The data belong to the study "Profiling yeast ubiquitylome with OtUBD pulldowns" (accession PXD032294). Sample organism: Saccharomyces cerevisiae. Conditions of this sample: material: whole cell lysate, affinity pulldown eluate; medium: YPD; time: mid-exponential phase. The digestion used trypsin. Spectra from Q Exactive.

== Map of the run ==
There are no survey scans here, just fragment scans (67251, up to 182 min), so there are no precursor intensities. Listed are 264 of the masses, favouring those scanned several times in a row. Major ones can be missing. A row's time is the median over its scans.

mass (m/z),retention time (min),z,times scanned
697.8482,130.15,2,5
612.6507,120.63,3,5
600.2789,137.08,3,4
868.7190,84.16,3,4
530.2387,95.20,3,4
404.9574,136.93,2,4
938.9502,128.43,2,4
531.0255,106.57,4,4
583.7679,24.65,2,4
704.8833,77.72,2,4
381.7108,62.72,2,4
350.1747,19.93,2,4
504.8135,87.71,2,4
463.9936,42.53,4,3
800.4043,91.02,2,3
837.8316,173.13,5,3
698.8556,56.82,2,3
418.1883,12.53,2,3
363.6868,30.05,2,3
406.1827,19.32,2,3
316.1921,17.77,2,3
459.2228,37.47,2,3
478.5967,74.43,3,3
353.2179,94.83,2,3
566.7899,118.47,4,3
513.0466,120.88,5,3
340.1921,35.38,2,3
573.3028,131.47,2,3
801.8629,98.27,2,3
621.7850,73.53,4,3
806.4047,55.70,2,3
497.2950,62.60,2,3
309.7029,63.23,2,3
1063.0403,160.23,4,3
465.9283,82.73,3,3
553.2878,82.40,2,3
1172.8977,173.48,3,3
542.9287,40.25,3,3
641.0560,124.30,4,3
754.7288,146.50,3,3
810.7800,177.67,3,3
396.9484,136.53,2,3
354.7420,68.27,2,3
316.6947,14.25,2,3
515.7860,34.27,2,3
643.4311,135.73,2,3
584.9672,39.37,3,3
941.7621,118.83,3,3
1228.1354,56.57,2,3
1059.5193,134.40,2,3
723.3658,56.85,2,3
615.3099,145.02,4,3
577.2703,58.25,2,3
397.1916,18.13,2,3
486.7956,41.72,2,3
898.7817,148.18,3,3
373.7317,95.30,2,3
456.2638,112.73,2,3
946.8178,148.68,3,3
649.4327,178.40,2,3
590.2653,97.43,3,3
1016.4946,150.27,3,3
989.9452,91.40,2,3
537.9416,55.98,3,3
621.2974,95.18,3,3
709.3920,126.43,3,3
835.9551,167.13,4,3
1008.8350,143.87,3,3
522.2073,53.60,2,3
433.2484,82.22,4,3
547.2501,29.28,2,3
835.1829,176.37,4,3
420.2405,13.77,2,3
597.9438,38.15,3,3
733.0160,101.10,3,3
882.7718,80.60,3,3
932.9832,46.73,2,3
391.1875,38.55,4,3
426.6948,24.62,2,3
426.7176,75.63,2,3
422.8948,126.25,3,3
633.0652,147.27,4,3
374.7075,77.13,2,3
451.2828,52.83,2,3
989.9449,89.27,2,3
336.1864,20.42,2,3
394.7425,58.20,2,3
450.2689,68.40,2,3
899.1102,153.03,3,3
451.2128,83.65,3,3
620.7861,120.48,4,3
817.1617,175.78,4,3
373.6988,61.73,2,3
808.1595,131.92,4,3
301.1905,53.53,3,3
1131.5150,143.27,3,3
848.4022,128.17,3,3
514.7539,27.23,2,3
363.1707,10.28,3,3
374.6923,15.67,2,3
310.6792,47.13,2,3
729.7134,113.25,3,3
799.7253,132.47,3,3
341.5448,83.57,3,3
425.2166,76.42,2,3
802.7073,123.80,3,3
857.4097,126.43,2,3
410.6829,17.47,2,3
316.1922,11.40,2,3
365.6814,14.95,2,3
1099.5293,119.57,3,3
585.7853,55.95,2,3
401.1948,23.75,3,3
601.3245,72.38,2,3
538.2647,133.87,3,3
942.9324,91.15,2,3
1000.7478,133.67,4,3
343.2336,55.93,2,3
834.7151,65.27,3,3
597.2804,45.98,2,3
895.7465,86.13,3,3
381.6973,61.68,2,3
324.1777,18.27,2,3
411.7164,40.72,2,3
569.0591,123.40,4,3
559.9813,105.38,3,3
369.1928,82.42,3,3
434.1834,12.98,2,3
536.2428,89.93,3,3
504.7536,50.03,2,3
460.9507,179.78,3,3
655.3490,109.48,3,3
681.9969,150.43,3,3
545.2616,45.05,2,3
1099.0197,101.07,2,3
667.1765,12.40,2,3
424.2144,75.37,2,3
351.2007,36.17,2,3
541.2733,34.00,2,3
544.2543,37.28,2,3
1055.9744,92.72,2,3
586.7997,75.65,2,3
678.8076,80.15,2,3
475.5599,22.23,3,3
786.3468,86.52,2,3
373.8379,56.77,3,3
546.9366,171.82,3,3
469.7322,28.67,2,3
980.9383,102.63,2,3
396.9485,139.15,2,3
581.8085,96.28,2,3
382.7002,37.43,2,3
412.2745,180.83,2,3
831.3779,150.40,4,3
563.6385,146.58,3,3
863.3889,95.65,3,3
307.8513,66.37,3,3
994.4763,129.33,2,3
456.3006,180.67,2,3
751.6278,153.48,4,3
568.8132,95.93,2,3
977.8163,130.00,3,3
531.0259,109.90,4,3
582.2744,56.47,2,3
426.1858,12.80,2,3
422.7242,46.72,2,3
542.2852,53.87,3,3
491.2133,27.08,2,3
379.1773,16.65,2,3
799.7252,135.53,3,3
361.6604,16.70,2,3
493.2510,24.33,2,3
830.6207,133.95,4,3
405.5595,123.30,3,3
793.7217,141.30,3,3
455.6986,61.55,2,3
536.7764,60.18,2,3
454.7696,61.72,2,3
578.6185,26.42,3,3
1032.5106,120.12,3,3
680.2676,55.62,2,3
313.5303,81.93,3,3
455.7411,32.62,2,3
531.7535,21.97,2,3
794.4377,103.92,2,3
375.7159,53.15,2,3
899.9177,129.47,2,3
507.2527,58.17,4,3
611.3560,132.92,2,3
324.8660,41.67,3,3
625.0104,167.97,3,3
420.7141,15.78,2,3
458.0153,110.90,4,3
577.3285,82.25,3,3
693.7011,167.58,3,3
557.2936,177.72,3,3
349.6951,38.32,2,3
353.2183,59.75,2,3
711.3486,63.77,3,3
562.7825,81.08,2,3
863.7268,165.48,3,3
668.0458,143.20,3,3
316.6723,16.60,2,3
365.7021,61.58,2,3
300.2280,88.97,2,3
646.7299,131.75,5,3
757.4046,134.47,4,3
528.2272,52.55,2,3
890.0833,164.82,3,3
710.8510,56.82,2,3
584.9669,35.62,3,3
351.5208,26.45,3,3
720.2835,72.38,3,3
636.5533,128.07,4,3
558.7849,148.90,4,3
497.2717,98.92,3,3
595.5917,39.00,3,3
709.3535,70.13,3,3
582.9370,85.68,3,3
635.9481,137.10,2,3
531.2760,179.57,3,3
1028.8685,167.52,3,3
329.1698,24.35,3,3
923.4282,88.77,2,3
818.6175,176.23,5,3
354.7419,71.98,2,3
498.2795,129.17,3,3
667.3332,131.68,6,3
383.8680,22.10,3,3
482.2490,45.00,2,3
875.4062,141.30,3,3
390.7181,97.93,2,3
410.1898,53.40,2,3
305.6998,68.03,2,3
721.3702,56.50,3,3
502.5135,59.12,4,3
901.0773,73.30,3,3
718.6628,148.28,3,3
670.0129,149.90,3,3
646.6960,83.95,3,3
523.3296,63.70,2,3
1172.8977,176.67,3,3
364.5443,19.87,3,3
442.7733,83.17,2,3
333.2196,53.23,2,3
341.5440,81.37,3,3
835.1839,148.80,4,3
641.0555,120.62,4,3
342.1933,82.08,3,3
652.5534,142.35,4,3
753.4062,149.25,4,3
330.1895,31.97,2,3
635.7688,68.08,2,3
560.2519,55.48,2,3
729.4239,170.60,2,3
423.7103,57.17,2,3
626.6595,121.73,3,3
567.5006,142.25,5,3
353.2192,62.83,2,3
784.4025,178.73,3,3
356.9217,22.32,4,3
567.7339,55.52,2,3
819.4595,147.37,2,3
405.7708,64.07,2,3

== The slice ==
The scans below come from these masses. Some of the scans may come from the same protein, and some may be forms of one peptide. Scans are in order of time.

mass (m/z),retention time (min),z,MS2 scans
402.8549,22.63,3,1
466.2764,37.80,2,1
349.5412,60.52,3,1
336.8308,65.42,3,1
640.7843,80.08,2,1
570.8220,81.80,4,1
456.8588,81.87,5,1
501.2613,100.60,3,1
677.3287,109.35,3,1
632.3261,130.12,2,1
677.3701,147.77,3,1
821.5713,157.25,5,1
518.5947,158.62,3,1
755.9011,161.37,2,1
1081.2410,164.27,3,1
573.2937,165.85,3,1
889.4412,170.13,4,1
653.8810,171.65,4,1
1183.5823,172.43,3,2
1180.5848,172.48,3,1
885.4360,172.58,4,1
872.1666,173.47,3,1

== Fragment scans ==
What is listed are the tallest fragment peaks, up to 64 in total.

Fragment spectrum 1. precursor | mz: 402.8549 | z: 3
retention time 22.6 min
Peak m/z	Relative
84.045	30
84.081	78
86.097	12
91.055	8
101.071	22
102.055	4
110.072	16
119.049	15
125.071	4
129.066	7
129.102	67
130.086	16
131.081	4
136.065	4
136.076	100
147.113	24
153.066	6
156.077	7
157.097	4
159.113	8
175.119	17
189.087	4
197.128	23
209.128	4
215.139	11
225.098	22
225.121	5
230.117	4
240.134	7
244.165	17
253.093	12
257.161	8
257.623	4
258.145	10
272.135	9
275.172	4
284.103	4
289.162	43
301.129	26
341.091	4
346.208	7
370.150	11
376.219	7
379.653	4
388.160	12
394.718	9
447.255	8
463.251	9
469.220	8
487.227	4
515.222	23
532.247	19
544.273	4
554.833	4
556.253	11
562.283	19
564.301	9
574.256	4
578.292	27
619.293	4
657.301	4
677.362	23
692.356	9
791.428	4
Shortlist:
#1 YHSVSTQDNR [0.99]
Interpreted peaks: {"175.119": "y_1 +R", "289.162": "y_2 +N", "532.247": "y_4 +QD", "301.129": "b_2 +YH", "388.160": "b_3 +S", "487.227": "b_4 +V", "574.256": "b_5 +S", "272.135": "y_2-NH3", "515.222": "y_4-NH3", "257.623": "y_4-H2O²⁺", "370.150": "b_3-H2O", "469.220": "b_4-H2O", "556.253": "b_5-H2O", "657.301": "b_6-H2O", "84.045": "imm(Q-NH3)", "101.071": "imm(Q)", "110.072": "imm(H)", "136.076": "imm(Y)"}

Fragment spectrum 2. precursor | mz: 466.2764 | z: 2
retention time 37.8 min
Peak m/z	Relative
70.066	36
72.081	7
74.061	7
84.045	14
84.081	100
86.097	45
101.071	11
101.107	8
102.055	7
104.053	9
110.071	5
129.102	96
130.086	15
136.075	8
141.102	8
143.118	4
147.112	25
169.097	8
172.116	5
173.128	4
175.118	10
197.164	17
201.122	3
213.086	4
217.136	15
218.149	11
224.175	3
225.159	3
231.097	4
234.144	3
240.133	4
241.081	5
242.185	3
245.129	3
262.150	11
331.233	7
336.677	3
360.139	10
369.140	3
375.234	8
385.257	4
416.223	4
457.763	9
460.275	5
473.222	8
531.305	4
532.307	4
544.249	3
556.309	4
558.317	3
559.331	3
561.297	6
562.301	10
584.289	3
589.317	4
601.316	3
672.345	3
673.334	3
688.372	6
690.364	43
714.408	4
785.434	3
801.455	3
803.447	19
Shortlist:
#1 KITEELAK [0.99]
Interpreted peaks: {"147.112": "y_1 +K", "218.149": "y_2 +A", "331.233": "y_3 +L", "460.275": "y_4 +E", "589.317": "y_5 +E", "690.364": "y_6 +T", "803.447": "y_7 +I", "242.185": "b_2 +KI", "601.316": "b_5 +TEE", "785.434": "b_7 +LA", "129.102": "y_1-H2O", "130.086": "y_1-NH3", "201.122": "y_2-NH3", "673.334": "y_6-NH3", "336.677": "y_6-H2O²⁺", "224.175": "b_2-H2O", "225.159": "b_2-NH3", "584.289": "b_5-NH3", "101.107": "a_1", "457.763": "precursor-NH3²⁺", "360.139": "internal TEE", "473.222": "internal ITEE", "74.061": "imm(T)", "84.045": "imm(E-H2O)", "84.081": "imm(K-NH3)", "86.097": "imm(L/I)", "102.055": "imm(E)"}

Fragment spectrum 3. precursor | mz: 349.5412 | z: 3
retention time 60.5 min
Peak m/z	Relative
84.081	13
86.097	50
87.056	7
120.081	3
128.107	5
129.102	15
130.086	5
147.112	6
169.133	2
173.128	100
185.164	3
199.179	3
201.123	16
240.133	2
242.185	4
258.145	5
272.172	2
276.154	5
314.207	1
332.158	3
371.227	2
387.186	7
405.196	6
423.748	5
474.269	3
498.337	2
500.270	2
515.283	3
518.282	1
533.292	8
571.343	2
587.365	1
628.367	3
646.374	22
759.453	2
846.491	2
Shortlist:
#1 SLSILKEEK [0.99]
Interpreted peaks: {"147.112": "y_1 +K", "276.154": "y_2 +E", "405.196": "y_3 +E", "533.292": "y_4 +K", "646.374": "y_5 +L", "759.453": "y_6 +I", "846.491": "y_7 +S", "423.748": "y_7²⁺", "201.123": "b_2 +SL", "129.102": "y_1-H2O", "130.086": "y_1-NH3", "258.145": "y_2-H2O", "387.186": "y_3-H2O", "515.283": "y_4-H2O", "628.367": "y_5-H2O", "371.227": "y_6-H2O²⁺", "173.128": "a_2", "242.185": "internal LK", "314.207": "internal LSI", "500.270": "internal LKEE", "84.081": "imm(K-NH3)", "86.097": "imm(L/I)"}

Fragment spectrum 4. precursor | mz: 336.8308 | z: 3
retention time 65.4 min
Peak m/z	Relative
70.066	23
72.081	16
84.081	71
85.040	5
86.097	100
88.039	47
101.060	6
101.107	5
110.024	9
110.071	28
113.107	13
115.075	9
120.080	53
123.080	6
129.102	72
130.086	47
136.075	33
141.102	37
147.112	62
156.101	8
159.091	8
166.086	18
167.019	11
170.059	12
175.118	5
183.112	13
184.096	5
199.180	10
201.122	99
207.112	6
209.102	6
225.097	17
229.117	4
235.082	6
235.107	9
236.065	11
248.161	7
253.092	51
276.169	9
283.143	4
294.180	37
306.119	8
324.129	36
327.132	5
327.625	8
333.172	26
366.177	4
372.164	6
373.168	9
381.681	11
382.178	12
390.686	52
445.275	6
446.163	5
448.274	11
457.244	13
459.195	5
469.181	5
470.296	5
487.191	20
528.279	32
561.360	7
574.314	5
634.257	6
Shortlist:
#1 DLDHAYFK [0.99]
Interpreted peaks: {"147.112": "y_1 +K", "294.180": "y_2 +F", "457.244": "y_3 +Y", "528.279": "y_4 +A", "333.172": "y_5²⁺ +H", "390.686": "y_6²⁺ +D", "229.117": "b_2 +DL", "129.102": "y_1-H2O", "130.086": "y_1-NH3", "276.169": "y_2-H2O", "381.681": "y_6-H2O²⁺", "88.039": "a_1", "201.122": "a_2", "207.112": "internal AY-CO", "209.102": "internal HA", "225.097": "internal DH-CO", "235.107": "internal AY", "253.092": "internal DH", "324.129": "internal DHA", "366.177": "internal LDH", "372.164": "internal HAY", "487.191": "internal DHAY", "84.081": "imm(K-NH3)", "86.097": "imm(L/I)", "101.107": "imm(K)", "110.071": "imm(H)", "120.080": "imm(F)", "136.075": "imm(Y)"}

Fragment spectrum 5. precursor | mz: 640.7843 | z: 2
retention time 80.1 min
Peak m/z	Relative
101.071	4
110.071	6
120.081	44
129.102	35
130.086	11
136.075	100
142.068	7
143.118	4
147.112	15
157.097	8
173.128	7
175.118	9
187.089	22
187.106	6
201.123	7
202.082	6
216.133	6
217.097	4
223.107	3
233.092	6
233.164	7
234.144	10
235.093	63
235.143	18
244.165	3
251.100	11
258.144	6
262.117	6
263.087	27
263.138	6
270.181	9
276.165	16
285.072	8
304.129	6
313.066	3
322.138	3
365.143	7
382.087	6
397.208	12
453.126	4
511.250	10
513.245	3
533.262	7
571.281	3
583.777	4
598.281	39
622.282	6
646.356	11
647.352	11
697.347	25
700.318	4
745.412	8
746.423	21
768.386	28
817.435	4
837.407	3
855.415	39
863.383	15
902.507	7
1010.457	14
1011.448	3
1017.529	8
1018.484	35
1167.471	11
Shortlist:
#1 LC(+45.99)YSAVSNYSK [0.99]
Interpreted peaks: {"147.112": "y_1 +K", "234.144": "y_2 +S", "397.208": "y_3 +Y", "511.250": "y_4 +N", "598.281": "y_5 +S", "697.347": "y_6 +V", "768.386": "y_7 +A", "855.415": "y_8 +S", "1018.484": "y_9 +Y", "1167.471": "y_10 +C(+45.99)", "263.087": "b_2 +LC(+45.99)", "129.102": "y_1-H2O", "130.086": "y_1-NH3", "216.133": "y_2-H2O", "837.407": "y_8-H2O", "235.093": "a_2", "187.106": "internal VS", "202.082": "internal SN", "223.107": "internal YS-CO", "233.092": "internal YS-H2O", "251.100": "internal YS", "258.144": "internal SAV", "285.072": "internal C(+45.99)Y-CO", "304.129": "internal YSA-H2O", "313.066": "internal C(+45.99)Y", "322.138": "internal YSA", "365.143": "internal SNY", "136.075": "imm(Y)"}

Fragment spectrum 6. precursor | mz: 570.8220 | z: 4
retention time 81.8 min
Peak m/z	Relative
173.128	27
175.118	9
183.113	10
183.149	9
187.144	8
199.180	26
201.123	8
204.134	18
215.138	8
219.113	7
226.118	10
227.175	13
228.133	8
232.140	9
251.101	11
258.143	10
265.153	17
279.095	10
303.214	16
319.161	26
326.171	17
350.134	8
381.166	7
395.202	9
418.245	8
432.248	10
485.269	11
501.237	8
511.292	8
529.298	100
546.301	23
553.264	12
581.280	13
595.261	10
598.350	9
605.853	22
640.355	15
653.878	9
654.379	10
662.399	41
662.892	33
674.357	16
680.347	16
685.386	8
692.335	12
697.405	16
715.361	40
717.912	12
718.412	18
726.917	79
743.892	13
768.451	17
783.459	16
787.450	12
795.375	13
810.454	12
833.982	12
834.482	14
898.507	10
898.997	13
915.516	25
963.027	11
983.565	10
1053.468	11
Shortlist:
#1 LNKEETIELARPVLQQDRK [0.99]
Interpreted peaks: {"303.214": "y_2 +RK", "418.245": "y_3 +D", "546.301": "y_4 +Q", "674.357": "y_5 +Q", "787.450": "y_6 +L", "983.565": "y_8 +PV", "605.853": "y_10²⁺ +AR", "662.399": "y_11²⁺ +L", "726.917": "y_12²⁺ +E", "783.459": "y_13²⁺ +I", "833.982": "y_14²⁺ +T", "898.507": "y_15²⁺ +E", "963.027": "y_16²⁺ +E", "228.133": "b_2 +LN", "485.269": "b_4 +KE", "715.361": "b_6 +ET", "653.878": "y_11-NH3²⁺", "717.912": "y_12-H2O²⁺", "718.412": "y_12-NH3²⁺", "640.355": "b_11-H2O²⁺", "654.379": "y_11-NH3²⁺ M+1", "834.482": "y_14²⁺ M+1"}

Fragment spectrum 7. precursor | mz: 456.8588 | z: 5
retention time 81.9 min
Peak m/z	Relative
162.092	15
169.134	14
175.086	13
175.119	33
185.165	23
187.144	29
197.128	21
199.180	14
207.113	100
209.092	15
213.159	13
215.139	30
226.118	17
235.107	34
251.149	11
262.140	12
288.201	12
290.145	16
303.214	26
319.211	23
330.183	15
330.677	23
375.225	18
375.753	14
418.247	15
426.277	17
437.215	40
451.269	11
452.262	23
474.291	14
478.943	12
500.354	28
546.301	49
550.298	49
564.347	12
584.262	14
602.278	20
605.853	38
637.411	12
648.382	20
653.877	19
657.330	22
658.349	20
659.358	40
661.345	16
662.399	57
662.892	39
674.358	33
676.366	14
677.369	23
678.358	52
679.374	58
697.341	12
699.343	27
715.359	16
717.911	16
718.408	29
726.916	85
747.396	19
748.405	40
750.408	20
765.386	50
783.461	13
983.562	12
Same neutral mass as scan 6, at another charge and at about the same time. Recurring here: scan 6's y_3, y_4, y_5, y_8, y_10²⁺, y_11²⁺, y_12²⁺ and y_13²⁺.
Shortlist:
#1 LNKEETIELARPVLQQDRK [0.99]
Interpreted peaks: {"303.214": "y_2 +RK", "418.247": "y_3 +D", "546.301": "y_4 +Q", "674.358": "y_5 +Q", "983.562": "y_8 +PVL", "605.853": "y_10²⁺ +AR", "662.399": "y_11²⁺ +L", "726.916": "y_12²⁺ +E", "783.461": "y_13²⁺ +I", "715.359": "b_6", "657.330": "y_5-NH3", "653.877": "y_11-NH3²⁺", "717.911": "y_12-H2O²⁺", "718.408": "y_12-NH3²⁺"}

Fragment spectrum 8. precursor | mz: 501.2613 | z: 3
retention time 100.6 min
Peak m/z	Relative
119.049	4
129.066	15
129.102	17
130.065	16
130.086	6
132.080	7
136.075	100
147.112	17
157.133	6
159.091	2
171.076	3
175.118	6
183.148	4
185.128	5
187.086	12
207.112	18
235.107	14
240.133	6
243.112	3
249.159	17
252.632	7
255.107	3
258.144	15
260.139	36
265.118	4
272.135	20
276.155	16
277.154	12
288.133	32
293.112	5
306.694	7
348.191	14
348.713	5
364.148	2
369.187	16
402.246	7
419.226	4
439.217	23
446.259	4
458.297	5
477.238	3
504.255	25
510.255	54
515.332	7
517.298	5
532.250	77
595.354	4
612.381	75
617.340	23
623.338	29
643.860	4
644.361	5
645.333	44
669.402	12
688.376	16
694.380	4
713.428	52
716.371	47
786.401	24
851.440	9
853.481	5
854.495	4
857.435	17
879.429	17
Shortlist:
#1 RDPYLAYIAYEK [0.99]
Interpreted peaks: {"147.112": "y_1 +K", "276.155": "y_2 +E", "439.217": "y_3 +Y", "510.255": "y_4 +A", "623.338": "y_5 +I", "786.401": "y_6 +Y", "857.435": "y_7 +A", "272.135": "b_2 +RD", "369.187": "b_3 +P", "532.250": "b_4 +Y", "645.333": "b_5 +L", "716.371": "b_6 +A", "879.429": "b_7 +Y", "129.102": "y_1-H2O", "130.086": "y_1-NH3", "258.144": "y_2-H2O", "255.107": "b_2-NH3", "504.255": "a_4", "617.340": "a_5", "688.376": "a_6", "851.440": "a_7", "157.133": "internal LA-CO", "185.128": "internal LA", "207.112": "internal AY-CO", "235.107": "internal AY", "249.159": "internal YL-CO", "265.118": "internal YE-CO", "277.154": "internal YL", "293.112": "internal YE", "348.191": "internal YLA", "364.148": "internal AYE", "419.226": "internal AYIA", "136.075": "imm(Y)"}

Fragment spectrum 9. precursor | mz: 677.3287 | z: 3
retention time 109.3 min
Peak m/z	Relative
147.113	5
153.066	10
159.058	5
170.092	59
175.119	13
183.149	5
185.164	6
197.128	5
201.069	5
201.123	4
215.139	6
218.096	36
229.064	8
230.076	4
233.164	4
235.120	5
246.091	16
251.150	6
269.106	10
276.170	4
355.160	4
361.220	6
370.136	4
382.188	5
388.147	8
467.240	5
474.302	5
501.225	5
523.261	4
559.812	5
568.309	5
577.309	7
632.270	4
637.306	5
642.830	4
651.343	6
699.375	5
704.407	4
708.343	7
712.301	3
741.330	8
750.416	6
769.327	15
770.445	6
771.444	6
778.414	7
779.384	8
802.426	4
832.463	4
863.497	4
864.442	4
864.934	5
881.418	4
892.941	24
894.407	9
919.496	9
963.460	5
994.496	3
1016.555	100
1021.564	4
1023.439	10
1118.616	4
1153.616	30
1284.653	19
Shortlist:
#1 NMGGDSAIMHPSQMVISVR [0.99]
Interpreted peaks: {"175.119": "y_1 +R", "361.220": "y_3 +SV", "474.302": "y_4 +I", "704.407": "y_6 +MV", "832.463": "y_7 +Q", "919.496": "y_8 +S", "1016.555": "y_9 +P", "1153.616": "y_10 +H", "577.309": "y_10²⁺", "1284.653": "y_11 +M", "642.830": "y_11²⁺", "699.375": "y_12²⁺ +I", "778.414": "y_14²⁺ +SA", "864.442": "y_16²⁺ +GD", "892.941": "y_17²⁺ +G", "246.091": "b_2 +NM", "568.309": "y_10-H2O²⁺", "229.064": "b_2-NH3", "218.096": "a_2", "201.123": "internal IS", "230.076": "internal GGD", "235.120": "internal HP", "269.106": "internal MH", "382.188": "internal IMH"}

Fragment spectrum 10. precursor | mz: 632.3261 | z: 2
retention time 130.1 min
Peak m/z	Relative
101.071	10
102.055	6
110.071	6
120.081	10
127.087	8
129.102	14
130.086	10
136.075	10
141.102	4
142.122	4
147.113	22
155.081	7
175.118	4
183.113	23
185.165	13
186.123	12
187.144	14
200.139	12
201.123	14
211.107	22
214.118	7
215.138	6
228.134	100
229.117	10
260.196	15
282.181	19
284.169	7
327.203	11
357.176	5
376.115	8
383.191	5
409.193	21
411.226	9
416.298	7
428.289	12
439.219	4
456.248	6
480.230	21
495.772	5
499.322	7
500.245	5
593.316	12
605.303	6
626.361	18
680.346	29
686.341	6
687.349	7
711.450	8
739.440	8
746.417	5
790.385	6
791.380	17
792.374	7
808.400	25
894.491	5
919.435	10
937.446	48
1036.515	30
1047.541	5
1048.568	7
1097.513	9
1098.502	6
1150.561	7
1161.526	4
Shortlist:
#1 LNVEQSLAC(+45.99)LK [0.99]
Interpreted peaks: {"147.113": "y_1 +K", "260.196": "y_2 +L", "409.193": "y_3 +C(+45.99)", "480.230": "y_4 +A", "593.316": "y_5 +L", "680.346": "y_6 +S", "808.400": "y_7 +Q", "937.446": "y_8 +E", "1036.515": "y_9 +V", "1150.561": "y_10 +N", "228.134": "b_2 +LN", "327.203": "b_3 +V", "456.248": "b_4 +E", "129.102": "y_1-H2O", "130.086": "y_1-NH3", "791.380": "y_7-NH3", "919.435": "y_8-H2O", "211.107": "b_2-NH3", "439.219": "b_4-NH3", "200.139": "a_2", "183.113": "internal SL-H2O", "186.123": "internal NV-CO", "201.123": "internal SL", "214.118": "internal NV", "229.117": "internal VE", "357.176": "internal VEQ", "101.071": "imm(Q)", "102.055": "imm(E)"}

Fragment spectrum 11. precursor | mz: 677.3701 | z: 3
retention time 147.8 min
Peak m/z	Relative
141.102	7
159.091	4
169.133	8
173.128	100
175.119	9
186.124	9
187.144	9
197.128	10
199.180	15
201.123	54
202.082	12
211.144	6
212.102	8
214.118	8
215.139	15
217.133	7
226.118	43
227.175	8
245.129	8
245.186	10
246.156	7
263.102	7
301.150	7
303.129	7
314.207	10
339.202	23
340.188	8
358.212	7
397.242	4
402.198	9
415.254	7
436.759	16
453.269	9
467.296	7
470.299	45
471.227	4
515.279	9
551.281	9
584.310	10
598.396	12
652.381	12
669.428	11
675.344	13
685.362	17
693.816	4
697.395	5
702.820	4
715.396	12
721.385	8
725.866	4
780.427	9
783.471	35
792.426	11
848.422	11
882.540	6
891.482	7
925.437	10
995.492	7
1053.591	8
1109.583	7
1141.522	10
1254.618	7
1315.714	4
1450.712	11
Shortlist:
#1 SILTSNVFDGNVNAKPQLL [0.99]
Interpreted peaks: {"245.186": "y_2 +LL", "470.299": "y_4 +PQ", "598.396": "y_5 +K", "669.428": "y_6 +A", "783.471": "y_7 +N", "882.540": "y_8 +V", "201.123": "b_2 +SI", "314.207": "b_3 +L", "415.254": "b_4 +T", "715.396": "b_7 +SNV", "227.175": "y_2-H2O", "453.269": "y_4-NH3", "397.242": "b_4-H2O", "173.128": "a_2", "186.124": "internal NV-CO", "187.144": "internal LT-CO", "197.128": "internal LT-H2O", "202.082": "internal SN", "214.118": "internal NV", "215.139": "internal LT", "226.118": "internal PQ", "263.102": "internal FD", "301.150": "internal SNV", "303.129": "internal TSN", "339.202": "internal PQL", "402.198": "internal TSNV", "467.296": "internal KPQL"}

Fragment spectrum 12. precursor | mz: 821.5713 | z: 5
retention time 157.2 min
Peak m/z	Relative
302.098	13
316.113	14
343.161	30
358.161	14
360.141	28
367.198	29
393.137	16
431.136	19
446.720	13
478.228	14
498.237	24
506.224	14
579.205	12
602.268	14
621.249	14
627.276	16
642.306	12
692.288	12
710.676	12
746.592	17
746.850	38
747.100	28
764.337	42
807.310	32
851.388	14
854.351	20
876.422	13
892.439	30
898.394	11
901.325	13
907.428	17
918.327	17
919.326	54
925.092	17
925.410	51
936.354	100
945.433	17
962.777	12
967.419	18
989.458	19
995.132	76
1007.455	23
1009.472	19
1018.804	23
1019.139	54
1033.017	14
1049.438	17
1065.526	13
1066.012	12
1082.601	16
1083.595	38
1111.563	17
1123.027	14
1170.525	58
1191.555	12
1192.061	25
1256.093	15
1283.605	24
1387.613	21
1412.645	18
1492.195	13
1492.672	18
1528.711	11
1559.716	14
Shortlist:
#1 LDNYDADEIAPLC(+45.99)IEHDLKEEAFEIYDKHEMYGK at M+1 [0.99]
Interpreted peaks: {"367.198": "y_3 +YGK", "498.237": "y_4 +M", "627.276": "y_5 +E", "764.337": "y_6 +H", "892.439": "y_7 +K", "446.720": "y_7²⁺", "1007.455": "y_8 +D", "1170.525": "y_9 +Y", "1283.605": "y_10 +I", "642.306": "y_10²⁺", "1412.645": "y_11 +E", "1559.716": "y_12 +F", "1065.526": "y_17²⁺", "710.676": "y_17³⁺", "1123.027": "y_18²⁺ +D", "1191.555": "y_19²⁺ +H", "1256.093": "y_20²⁺ +E", "925.092": "y_22³⁺ +C(+45.99)I", "962.777": "y_23³⁺ +L", "1492.195": "y_24²⁺ +P", "995.132": "y_24³⁺", "1018.804": "y_25³⁺ +A", "343.161": "b_3 +LDN", "506.224": "b_4 +Y", "621.249": "b_5 +D", "692.288": "b_6 +A", "807.310": "b_7 +D", "936.354": "b_8 +E", "1049.438": "b_9 +I", "989.458": "y_8-H2O", "919.326": "b_8-NH3", "478.228": "a_4", "302.098": "internal DAD", "316.113": "internal ADE", "358.161": "internal DEI", "360.141": "internal PLC(+45.99)", "393.137": "internal DNY", "602.268": "internal PLC(+45.99)IE", "1019.139": "y_25³⁺ M+1", "1192.061": "y_19²⁺ M+1"}

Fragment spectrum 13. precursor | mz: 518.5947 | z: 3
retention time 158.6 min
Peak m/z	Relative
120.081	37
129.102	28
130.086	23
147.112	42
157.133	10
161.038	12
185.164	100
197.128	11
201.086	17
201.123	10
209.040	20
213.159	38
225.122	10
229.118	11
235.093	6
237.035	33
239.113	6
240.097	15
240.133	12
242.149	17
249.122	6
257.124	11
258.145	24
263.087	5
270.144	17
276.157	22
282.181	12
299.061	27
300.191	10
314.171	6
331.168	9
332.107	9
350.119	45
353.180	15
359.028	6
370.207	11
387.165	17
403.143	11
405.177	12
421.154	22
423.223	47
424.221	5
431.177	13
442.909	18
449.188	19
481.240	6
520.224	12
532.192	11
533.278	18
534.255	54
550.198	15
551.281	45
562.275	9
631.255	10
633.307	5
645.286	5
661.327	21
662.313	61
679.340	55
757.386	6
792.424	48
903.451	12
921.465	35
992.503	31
Shortlist:
#1 VISC(+45.99)LAELQQFEK [0.99]
Interpreted peaks: {"147.112": "y_1 +K", "276.157": "y_2 +E", "423.223": "y_3 +F", "551.281": "y_4 +Q", "679.340": "y_5 +Q", "792.424": "y_6 +L", "921.465": "y_7 +E", "992.503": "y_8 +A", "213.159": "b_2 +VI", "300.191": "b_3 +S", "449.188": "b_4 +C(+45.99)", "562.275": "b_5 +L", "633.307": "b_6 +A", "129.102": "y_1-H2O", "130.086": "y_1-NH3", "258.145": "y_2-H2O", "534.255": "y_4-NH3", "661.327": "y_5-H2O", "662.313": "y_5-NH3", "331.168": "y_5-H2O²⁺", "903.451": "y_7-H2O", "282.181": "b_3-H2O", "431.177": "b_4-H2O", "185.164": "a_2", "201.086": "internal AE", "201.123": "internal IS", "209.040": "internal SC(+45.99)-CO", "235.093": "internal C(+45.99)L-CO", "237.035": "internal SC(+45.99)", "242.149": "internal LQ", "257.124": "internal QQ", "263.087": "internal C(+45.99)L", "314.171": "internal LAE", "332.107": "internal ISC(+45.99)-H2O", "350.119": "internal ISC(+45.99)", "370.207": "internal LQQ", "387.165": "internal QFE-H2O", "405.177": "internal QFE", "421.154": "internal SC(+45.99)LA", "120.081": "imm(F)"}

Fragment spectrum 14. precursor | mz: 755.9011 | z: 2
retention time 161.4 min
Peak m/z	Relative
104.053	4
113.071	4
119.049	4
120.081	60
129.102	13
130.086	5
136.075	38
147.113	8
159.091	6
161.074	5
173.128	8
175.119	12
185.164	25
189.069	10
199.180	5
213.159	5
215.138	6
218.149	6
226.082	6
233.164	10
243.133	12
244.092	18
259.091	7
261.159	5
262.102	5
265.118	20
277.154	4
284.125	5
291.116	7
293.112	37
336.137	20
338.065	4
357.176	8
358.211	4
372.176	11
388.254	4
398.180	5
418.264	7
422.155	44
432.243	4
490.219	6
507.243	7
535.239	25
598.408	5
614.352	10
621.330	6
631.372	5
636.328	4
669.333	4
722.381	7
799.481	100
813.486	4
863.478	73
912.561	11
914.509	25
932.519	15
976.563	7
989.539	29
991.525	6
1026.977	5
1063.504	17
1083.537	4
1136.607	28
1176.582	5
Shortlist:
#1 SSSIFGPLTGFLER [0.85]
Interpreted peaks: {"175.119": "y_1 +R", "621.330": "y_5", "722.381": "y_6 +T", "932.519": "y_8 +PL", "989.539": "y_9 +G", "1136.607": "y_10 +F", "262.102": "b_3 +SSS", "914.509": "y_8-H2O", "244.092": "b_3-H2O", "357.176": "b_4-H2O", "120.081": "imm(F)"}

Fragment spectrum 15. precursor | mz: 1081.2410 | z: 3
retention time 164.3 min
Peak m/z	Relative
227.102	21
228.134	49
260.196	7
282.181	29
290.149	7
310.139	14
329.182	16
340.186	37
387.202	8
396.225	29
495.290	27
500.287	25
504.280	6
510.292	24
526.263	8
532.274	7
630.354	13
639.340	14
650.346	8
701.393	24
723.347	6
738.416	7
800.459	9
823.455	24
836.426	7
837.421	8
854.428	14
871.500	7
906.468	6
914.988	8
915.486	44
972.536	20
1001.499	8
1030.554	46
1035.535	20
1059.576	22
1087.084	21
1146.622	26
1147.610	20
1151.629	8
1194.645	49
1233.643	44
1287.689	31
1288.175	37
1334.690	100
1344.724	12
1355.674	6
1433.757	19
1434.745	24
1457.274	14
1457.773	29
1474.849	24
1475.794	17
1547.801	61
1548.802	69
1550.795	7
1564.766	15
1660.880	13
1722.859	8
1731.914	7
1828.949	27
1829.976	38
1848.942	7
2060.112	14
Shortlist:
#1 INTPELWSQIGTAQLDGLRIPDAIESYIK [0.90]
Interpreted peaks: {"260.196": "y_2 +IK", "510.292": "y_4 +SY", "639.340": "y_5 +E", "823.455": "y_7 +AI", "1035.535": "y_9 +PD", "2060.112": "y_19", "1030.554": "y_19²⁺", "1087.084": "y_20²⁺ +I", "1194.645": "y_22²⁺ +SQ", "1287.689": "y_23²⁺ +W", "1457.274": "y_26²⁺ +PEL", "228.134": "b_2 +IN", "329.182": "b_3 +T", "650.346": "b_6-H2O", "836.426": "b_7-H2O", "837.421": "b_7-NH3", "340.186": "internal PEL", "387.202": "internal LWS", "526.263": "internal PELW", "1457.773": "y_26²⁺ M+1"}

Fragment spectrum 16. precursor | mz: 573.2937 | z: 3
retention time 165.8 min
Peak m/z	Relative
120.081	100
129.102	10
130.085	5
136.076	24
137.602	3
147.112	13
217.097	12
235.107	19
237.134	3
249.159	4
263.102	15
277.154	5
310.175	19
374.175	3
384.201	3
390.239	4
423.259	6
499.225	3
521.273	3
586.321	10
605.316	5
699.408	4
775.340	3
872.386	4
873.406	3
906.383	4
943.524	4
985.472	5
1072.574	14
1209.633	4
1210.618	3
Shortlist:
#1 FDFVHEMILYLYK [0.99]
Interpreted peaks: {"147.112": "y_1 +K", "310.175": "y_2 +Y", "423.259": "y_3 +L", "586.321": "y_4 +Y", "699.408": "y_5 +L", "943.524": "y_7 +MI", "1072.574": "y_8 +E", "1209.633": "y_9 +H", "605.316": "y_9²⁺", "263.102": "b_2 +FD", "775.340": "b_6", "906.383": "b_7 +M", "129.102": "y_1-H2O", "130.085": "y_1-NH3", "235.107": "a_2", "237.134": "internal VH", "249.159": "internal LY-CO", "277.154": "internal LY", "374.175": "internal EMI", "384.201": "internal FVH", "390.239": "internal ILY", "499.225": "internal DFVH", "120.081": "imm(F)", "136.076": "imm(Y)"}

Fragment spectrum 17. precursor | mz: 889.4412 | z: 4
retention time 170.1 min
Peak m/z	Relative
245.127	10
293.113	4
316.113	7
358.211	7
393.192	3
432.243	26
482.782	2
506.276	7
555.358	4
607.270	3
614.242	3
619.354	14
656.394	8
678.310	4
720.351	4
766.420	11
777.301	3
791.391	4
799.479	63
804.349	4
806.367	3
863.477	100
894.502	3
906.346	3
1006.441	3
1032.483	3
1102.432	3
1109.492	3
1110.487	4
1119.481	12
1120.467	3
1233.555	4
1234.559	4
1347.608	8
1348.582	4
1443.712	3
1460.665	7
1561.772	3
Shortlist:
#1 AEDPSNYENVIDIAEQAGKYEELIPFLLM(+15.99)AR [0.90]
Interpreted peaks: {"393.192": "y_3 +M(+15.99)AR", "506.276": "y_4 +L", "619.354": "y_5 +L", "766.420": "y_6 +F", "863.477": "y_7 +P", "432.243": "y_7²⁺", "316.113": "b_3 +AED", "614.242": "b_6 +PSN", "777.301": "b_7 +Y", "906.346": "b_8 +E", "1460.665": "b_13", "1233.555": "b_22²⁺", "245.127": "y_4-NH3²⁺", "555.358": "y_5-CH4SO", "799.479": "y_7-CH4SO", "1102.432": "b_10-NH3", "293.113": "internal YE", "358.211": "internal IPF"}

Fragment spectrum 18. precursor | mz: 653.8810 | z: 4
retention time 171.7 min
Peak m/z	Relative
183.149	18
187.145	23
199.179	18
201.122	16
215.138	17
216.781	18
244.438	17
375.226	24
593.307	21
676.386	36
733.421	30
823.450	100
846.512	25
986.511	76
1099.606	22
Shortlist:
#1 LKNIQAPPGAISPILLYFSTLLDK [0.60]
Interpreted peaks: {"375.226": "y_3 +LDK", "676.386": "y_6 +STL", "823.450": "y_7 +F", "986.511": "y_8 +Y", "1099.606": "y_9 +L", "187.145": "internal TL-CO", "201.122": "internal IS", "215.138": "internal TL"}

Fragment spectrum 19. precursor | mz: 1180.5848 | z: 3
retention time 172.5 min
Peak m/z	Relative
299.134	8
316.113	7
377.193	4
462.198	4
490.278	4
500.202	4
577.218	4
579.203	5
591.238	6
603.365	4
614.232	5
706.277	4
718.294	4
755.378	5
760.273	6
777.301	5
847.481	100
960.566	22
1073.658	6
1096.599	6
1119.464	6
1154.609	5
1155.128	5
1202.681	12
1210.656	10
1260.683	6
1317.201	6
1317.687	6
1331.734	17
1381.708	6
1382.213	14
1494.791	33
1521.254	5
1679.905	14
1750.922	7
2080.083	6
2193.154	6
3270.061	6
Shortlist:
#1 AEDPSNYENVIDIAEQAGKYEELIPFLLMAR at M+1 [0.85]
#2 AEDPSNYENVIDIAEQ(+0.98)AGKYEELIPFLLMAR [0.10]
#3 AEDPSNYEN(+0.98)VIDIAEQAGKYEELIPFLLMAR [0.05]
Interpreted peaks, assuming the first: {"377.193": "y_3 +MAR", "490.278": "y_4 +L", "603.365": "y_5 +L", "847.481": "y_7 +PF", "960.566": "y_8 +I", "1073.658": "y_9 +L", "1202.681": "y_10 +E", "1331.734": "y_11 +E", "1494.791": "y_12 +Y", "1679.905": "y_14 +GK", "1750.922": "y_15 +A", "1096.599": "y_19²⁺", "1210.656": "y_21²⁺ +ID", "1317.201": "y_23²⁺ +NV", "1381.708": "y_24²⁺ +E", "316.113": "b_3 +AED", "500.202": "b_5 +PS", "614.232": "b_6 +N", "777.301": "b_7 +Y", "1119.464": "b_10 +ENV", "760.273": "b_7-NH3", "299.134": "internal PSN", "462.198": "internal PSNY", "591.238": "internal PSNYE", "1382.213": "y_24²⁺ M+1"}

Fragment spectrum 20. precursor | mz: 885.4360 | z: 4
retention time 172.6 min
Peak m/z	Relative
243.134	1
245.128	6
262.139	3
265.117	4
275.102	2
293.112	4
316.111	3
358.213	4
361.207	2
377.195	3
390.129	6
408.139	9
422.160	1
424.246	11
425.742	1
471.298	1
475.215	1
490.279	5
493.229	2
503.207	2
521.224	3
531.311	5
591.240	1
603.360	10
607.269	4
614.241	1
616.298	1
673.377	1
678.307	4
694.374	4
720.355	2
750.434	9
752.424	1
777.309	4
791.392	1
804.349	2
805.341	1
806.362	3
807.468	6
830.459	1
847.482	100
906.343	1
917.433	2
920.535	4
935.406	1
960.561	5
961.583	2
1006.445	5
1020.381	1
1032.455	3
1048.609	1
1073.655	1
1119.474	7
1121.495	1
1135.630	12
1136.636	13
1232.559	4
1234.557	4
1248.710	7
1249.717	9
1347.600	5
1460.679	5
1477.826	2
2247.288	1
Against scan 17, the neutral mass is about 16.02 Da lighter. Recurring here: scan 17's b_3, b_6, b_7, b_8 and b_13.
Shortlist:
#1 AEDPSNYENVIDIAEQAGKYEELIPFLLMAR [0.90]
Interpreted peaks: {"377.195": "y_3 +MAR", "490.279": "y_4 +L", "603.360": "y_5 +L", "750.434": "y_6 +F", "847.482": "y_7 +P", "424.246": "y_7²⁺", "960.561": "y_8 +I", "1073.655": "y_9 +L", "316.111": "b_3 +AED", "614.241": "b_6 +PSN", "777.309": "b_7 +Y", "906.343": "b_8 +E", "1020.381": "b_9 +N", "1119.474": "b_10 +V", "1232.559": "b_11 +I", "1460.679": "b_13 +DI", "830.459": "y_7-NH3", "243.134": "internal EL", "245.128": "internal PF", "265.117": "internal YE-CO", "275.102": "internal YE-H2O", "293.112": "internal YE", "358.213": "internal IPF", "471.298": "internal LIPF", "591.240": "internal PSNYE", "673.377": "internal PFLLMA"}

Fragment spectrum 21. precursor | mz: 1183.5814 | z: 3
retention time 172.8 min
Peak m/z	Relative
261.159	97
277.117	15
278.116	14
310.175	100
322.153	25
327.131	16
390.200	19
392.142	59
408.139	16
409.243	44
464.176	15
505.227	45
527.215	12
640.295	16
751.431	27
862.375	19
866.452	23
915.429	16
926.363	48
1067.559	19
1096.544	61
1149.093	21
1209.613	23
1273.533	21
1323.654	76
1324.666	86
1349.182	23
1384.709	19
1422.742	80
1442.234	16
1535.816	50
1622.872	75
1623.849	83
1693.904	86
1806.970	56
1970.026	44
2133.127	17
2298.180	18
Shortlist:
#1 LFEDYNATEGLYYYLASLVNLTEDKDVVYK [0.99]
Interpreted peaks: {"310.175": "y_2 +YK", "409.243": "y_3 +V", "751.431": "y_6 +KDV", "866.452": "y_7 +D", "1096.544": "y_9 +TE", "1209.613": "y_10 +L", "1323.654": "y_11 +N", "1422.742": "y_12 +V", "1535.816": "y_13 +L", "1622.872": "y_14 +S", "1693.904": "y_15 +A", "1806.970": "y_16 +L", "1970.026": "y_17 +Y", "2133.127": "y_18 +Y", "261.159": "b_2 +LF", "390.200": "b_3 +E", "505.227": "b_4 +D", "277.117": "internal FE", "327.131": "internal YY", "392.142": "internal FED", "408.139": "internal EDY", "464.176": "internal DYNA", "1324.666": "y_11 M+1"}

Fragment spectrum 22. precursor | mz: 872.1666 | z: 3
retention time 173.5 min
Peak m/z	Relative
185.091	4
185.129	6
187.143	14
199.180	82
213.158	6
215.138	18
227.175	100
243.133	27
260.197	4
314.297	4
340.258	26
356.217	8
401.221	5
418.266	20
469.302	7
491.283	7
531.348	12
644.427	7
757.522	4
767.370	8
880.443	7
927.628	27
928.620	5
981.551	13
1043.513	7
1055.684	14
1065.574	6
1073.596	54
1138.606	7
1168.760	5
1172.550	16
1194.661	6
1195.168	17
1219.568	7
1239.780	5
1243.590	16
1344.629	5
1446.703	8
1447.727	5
Shortlist:
#1 IILEPSPFNENVALQGLLLLSAIK with a sodium ion in place of a proton (+21.982 Da) (unlocalised) [0.90]
Interpreted peaks: {"260.197": "y_2 +IK", "418.266": "y_4 +SA", "531.348": "y_5 +L", "644.427": "y_6 +L", "757.522": "y_7 +L", "927.628": "y_9 +GL", "1055.684": "y_10 +Q", "1168.760": "y_11 +L", "981.551": "y_18²⁺", "1073.596": "y_20²⁺ +PS", "1194.661": "y_22²⁺ +LE", "227.175": "b_2 +II", "340.258": "b_3 +L", "469.302": "b_4 +E", "1446.703": "b_13", "199.180": "a_2", "185.091": "internal PS", "185.129": "internal AL", "215.138": "internal LE-CO", "243.133": "internal LE", "356.217": "internal ILE", "1195.168": "y_22²⁺ M+1"}

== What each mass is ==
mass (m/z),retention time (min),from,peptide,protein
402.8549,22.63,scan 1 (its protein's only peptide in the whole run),YHSVSTQDNR,YMD8 (rests on one peptide)
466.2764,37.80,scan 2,KITEELAK,CHC1
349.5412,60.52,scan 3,SLSILKEEK,CHC1
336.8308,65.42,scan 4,DLDHAYFK,CHC1
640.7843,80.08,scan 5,LC(+45.99)YSAVSNYSK,CHC1
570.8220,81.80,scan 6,LNKEETIELARPVLQQDRK,CHC1
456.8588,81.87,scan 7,LNKEETIELARPVLQQDRK,CHC1
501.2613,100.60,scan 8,RDPYLAYIAYEK,CHC1
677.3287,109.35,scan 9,NMGGDSAIMHPSQMVISVR,CHC1
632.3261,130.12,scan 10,LNVEQSLAC(+45.99)LK,CHC1
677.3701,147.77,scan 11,SILTSNVFDGNVNAKPQLL,CHC1
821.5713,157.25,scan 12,LDNYDADEIAPLC(+45.99)IEHDLKEEAFEIYDKHEMYGK at M+1,CHC1
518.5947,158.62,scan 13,VISC(+45.99)LAELQQFEK,CHC1
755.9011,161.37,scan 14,SSSIFGPLTGFLER,YNR021W
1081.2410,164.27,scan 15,INTPELWSQIGTAQLDGLRIPDAIESYIK,CHC1
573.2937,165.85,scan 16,FDFVHEMILYLYK,CHC1
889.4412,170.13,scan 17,AEDPSNYENVIDIAEQAGKYEELIPFLLM(+15.99)AR,CHC1
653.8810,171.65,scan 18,LKNIQAPPGAISPILLYFSTLLDK (uncertain),"CHC1, if the peptide is right"
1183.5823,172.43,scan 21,LFEDYNATEGLYYYLASLVNLTEDKDVVYK,CHC1
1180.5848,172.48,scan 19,AEDPSNYENVIDIAEQAGKYEELIPFLLMAR at M+1,CHC1
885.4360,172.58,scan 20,AEDPSNYENVIDIAEQAGKYEELIPFLLMAR,CHC1
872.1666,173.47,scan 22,IILEPSPFNENVALQGLLLLSAIK with a sodium ion in place of a proton (+21.982 Da); the site is not settled,CHC1

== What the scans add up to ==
- Scans 2, 3, 4, 5, 6, 7, 8, 9, 10, 11, 12, 13, 15, 16, 17, 19, 20, 21 and 22: 16 peptides of Clathrin heavy chain (CHC1, P22137). These scans cover residues 64-82, 126-144, 431-449, 492-504, 664-674, 707-736, 787-799, 918-929, 1017-1040, 1053-1086, 1108-1167, 1222-1232, 1391-1398, 1530-1538 and 1618-1625 of its 1653 residues. Scan 18 may belong here too.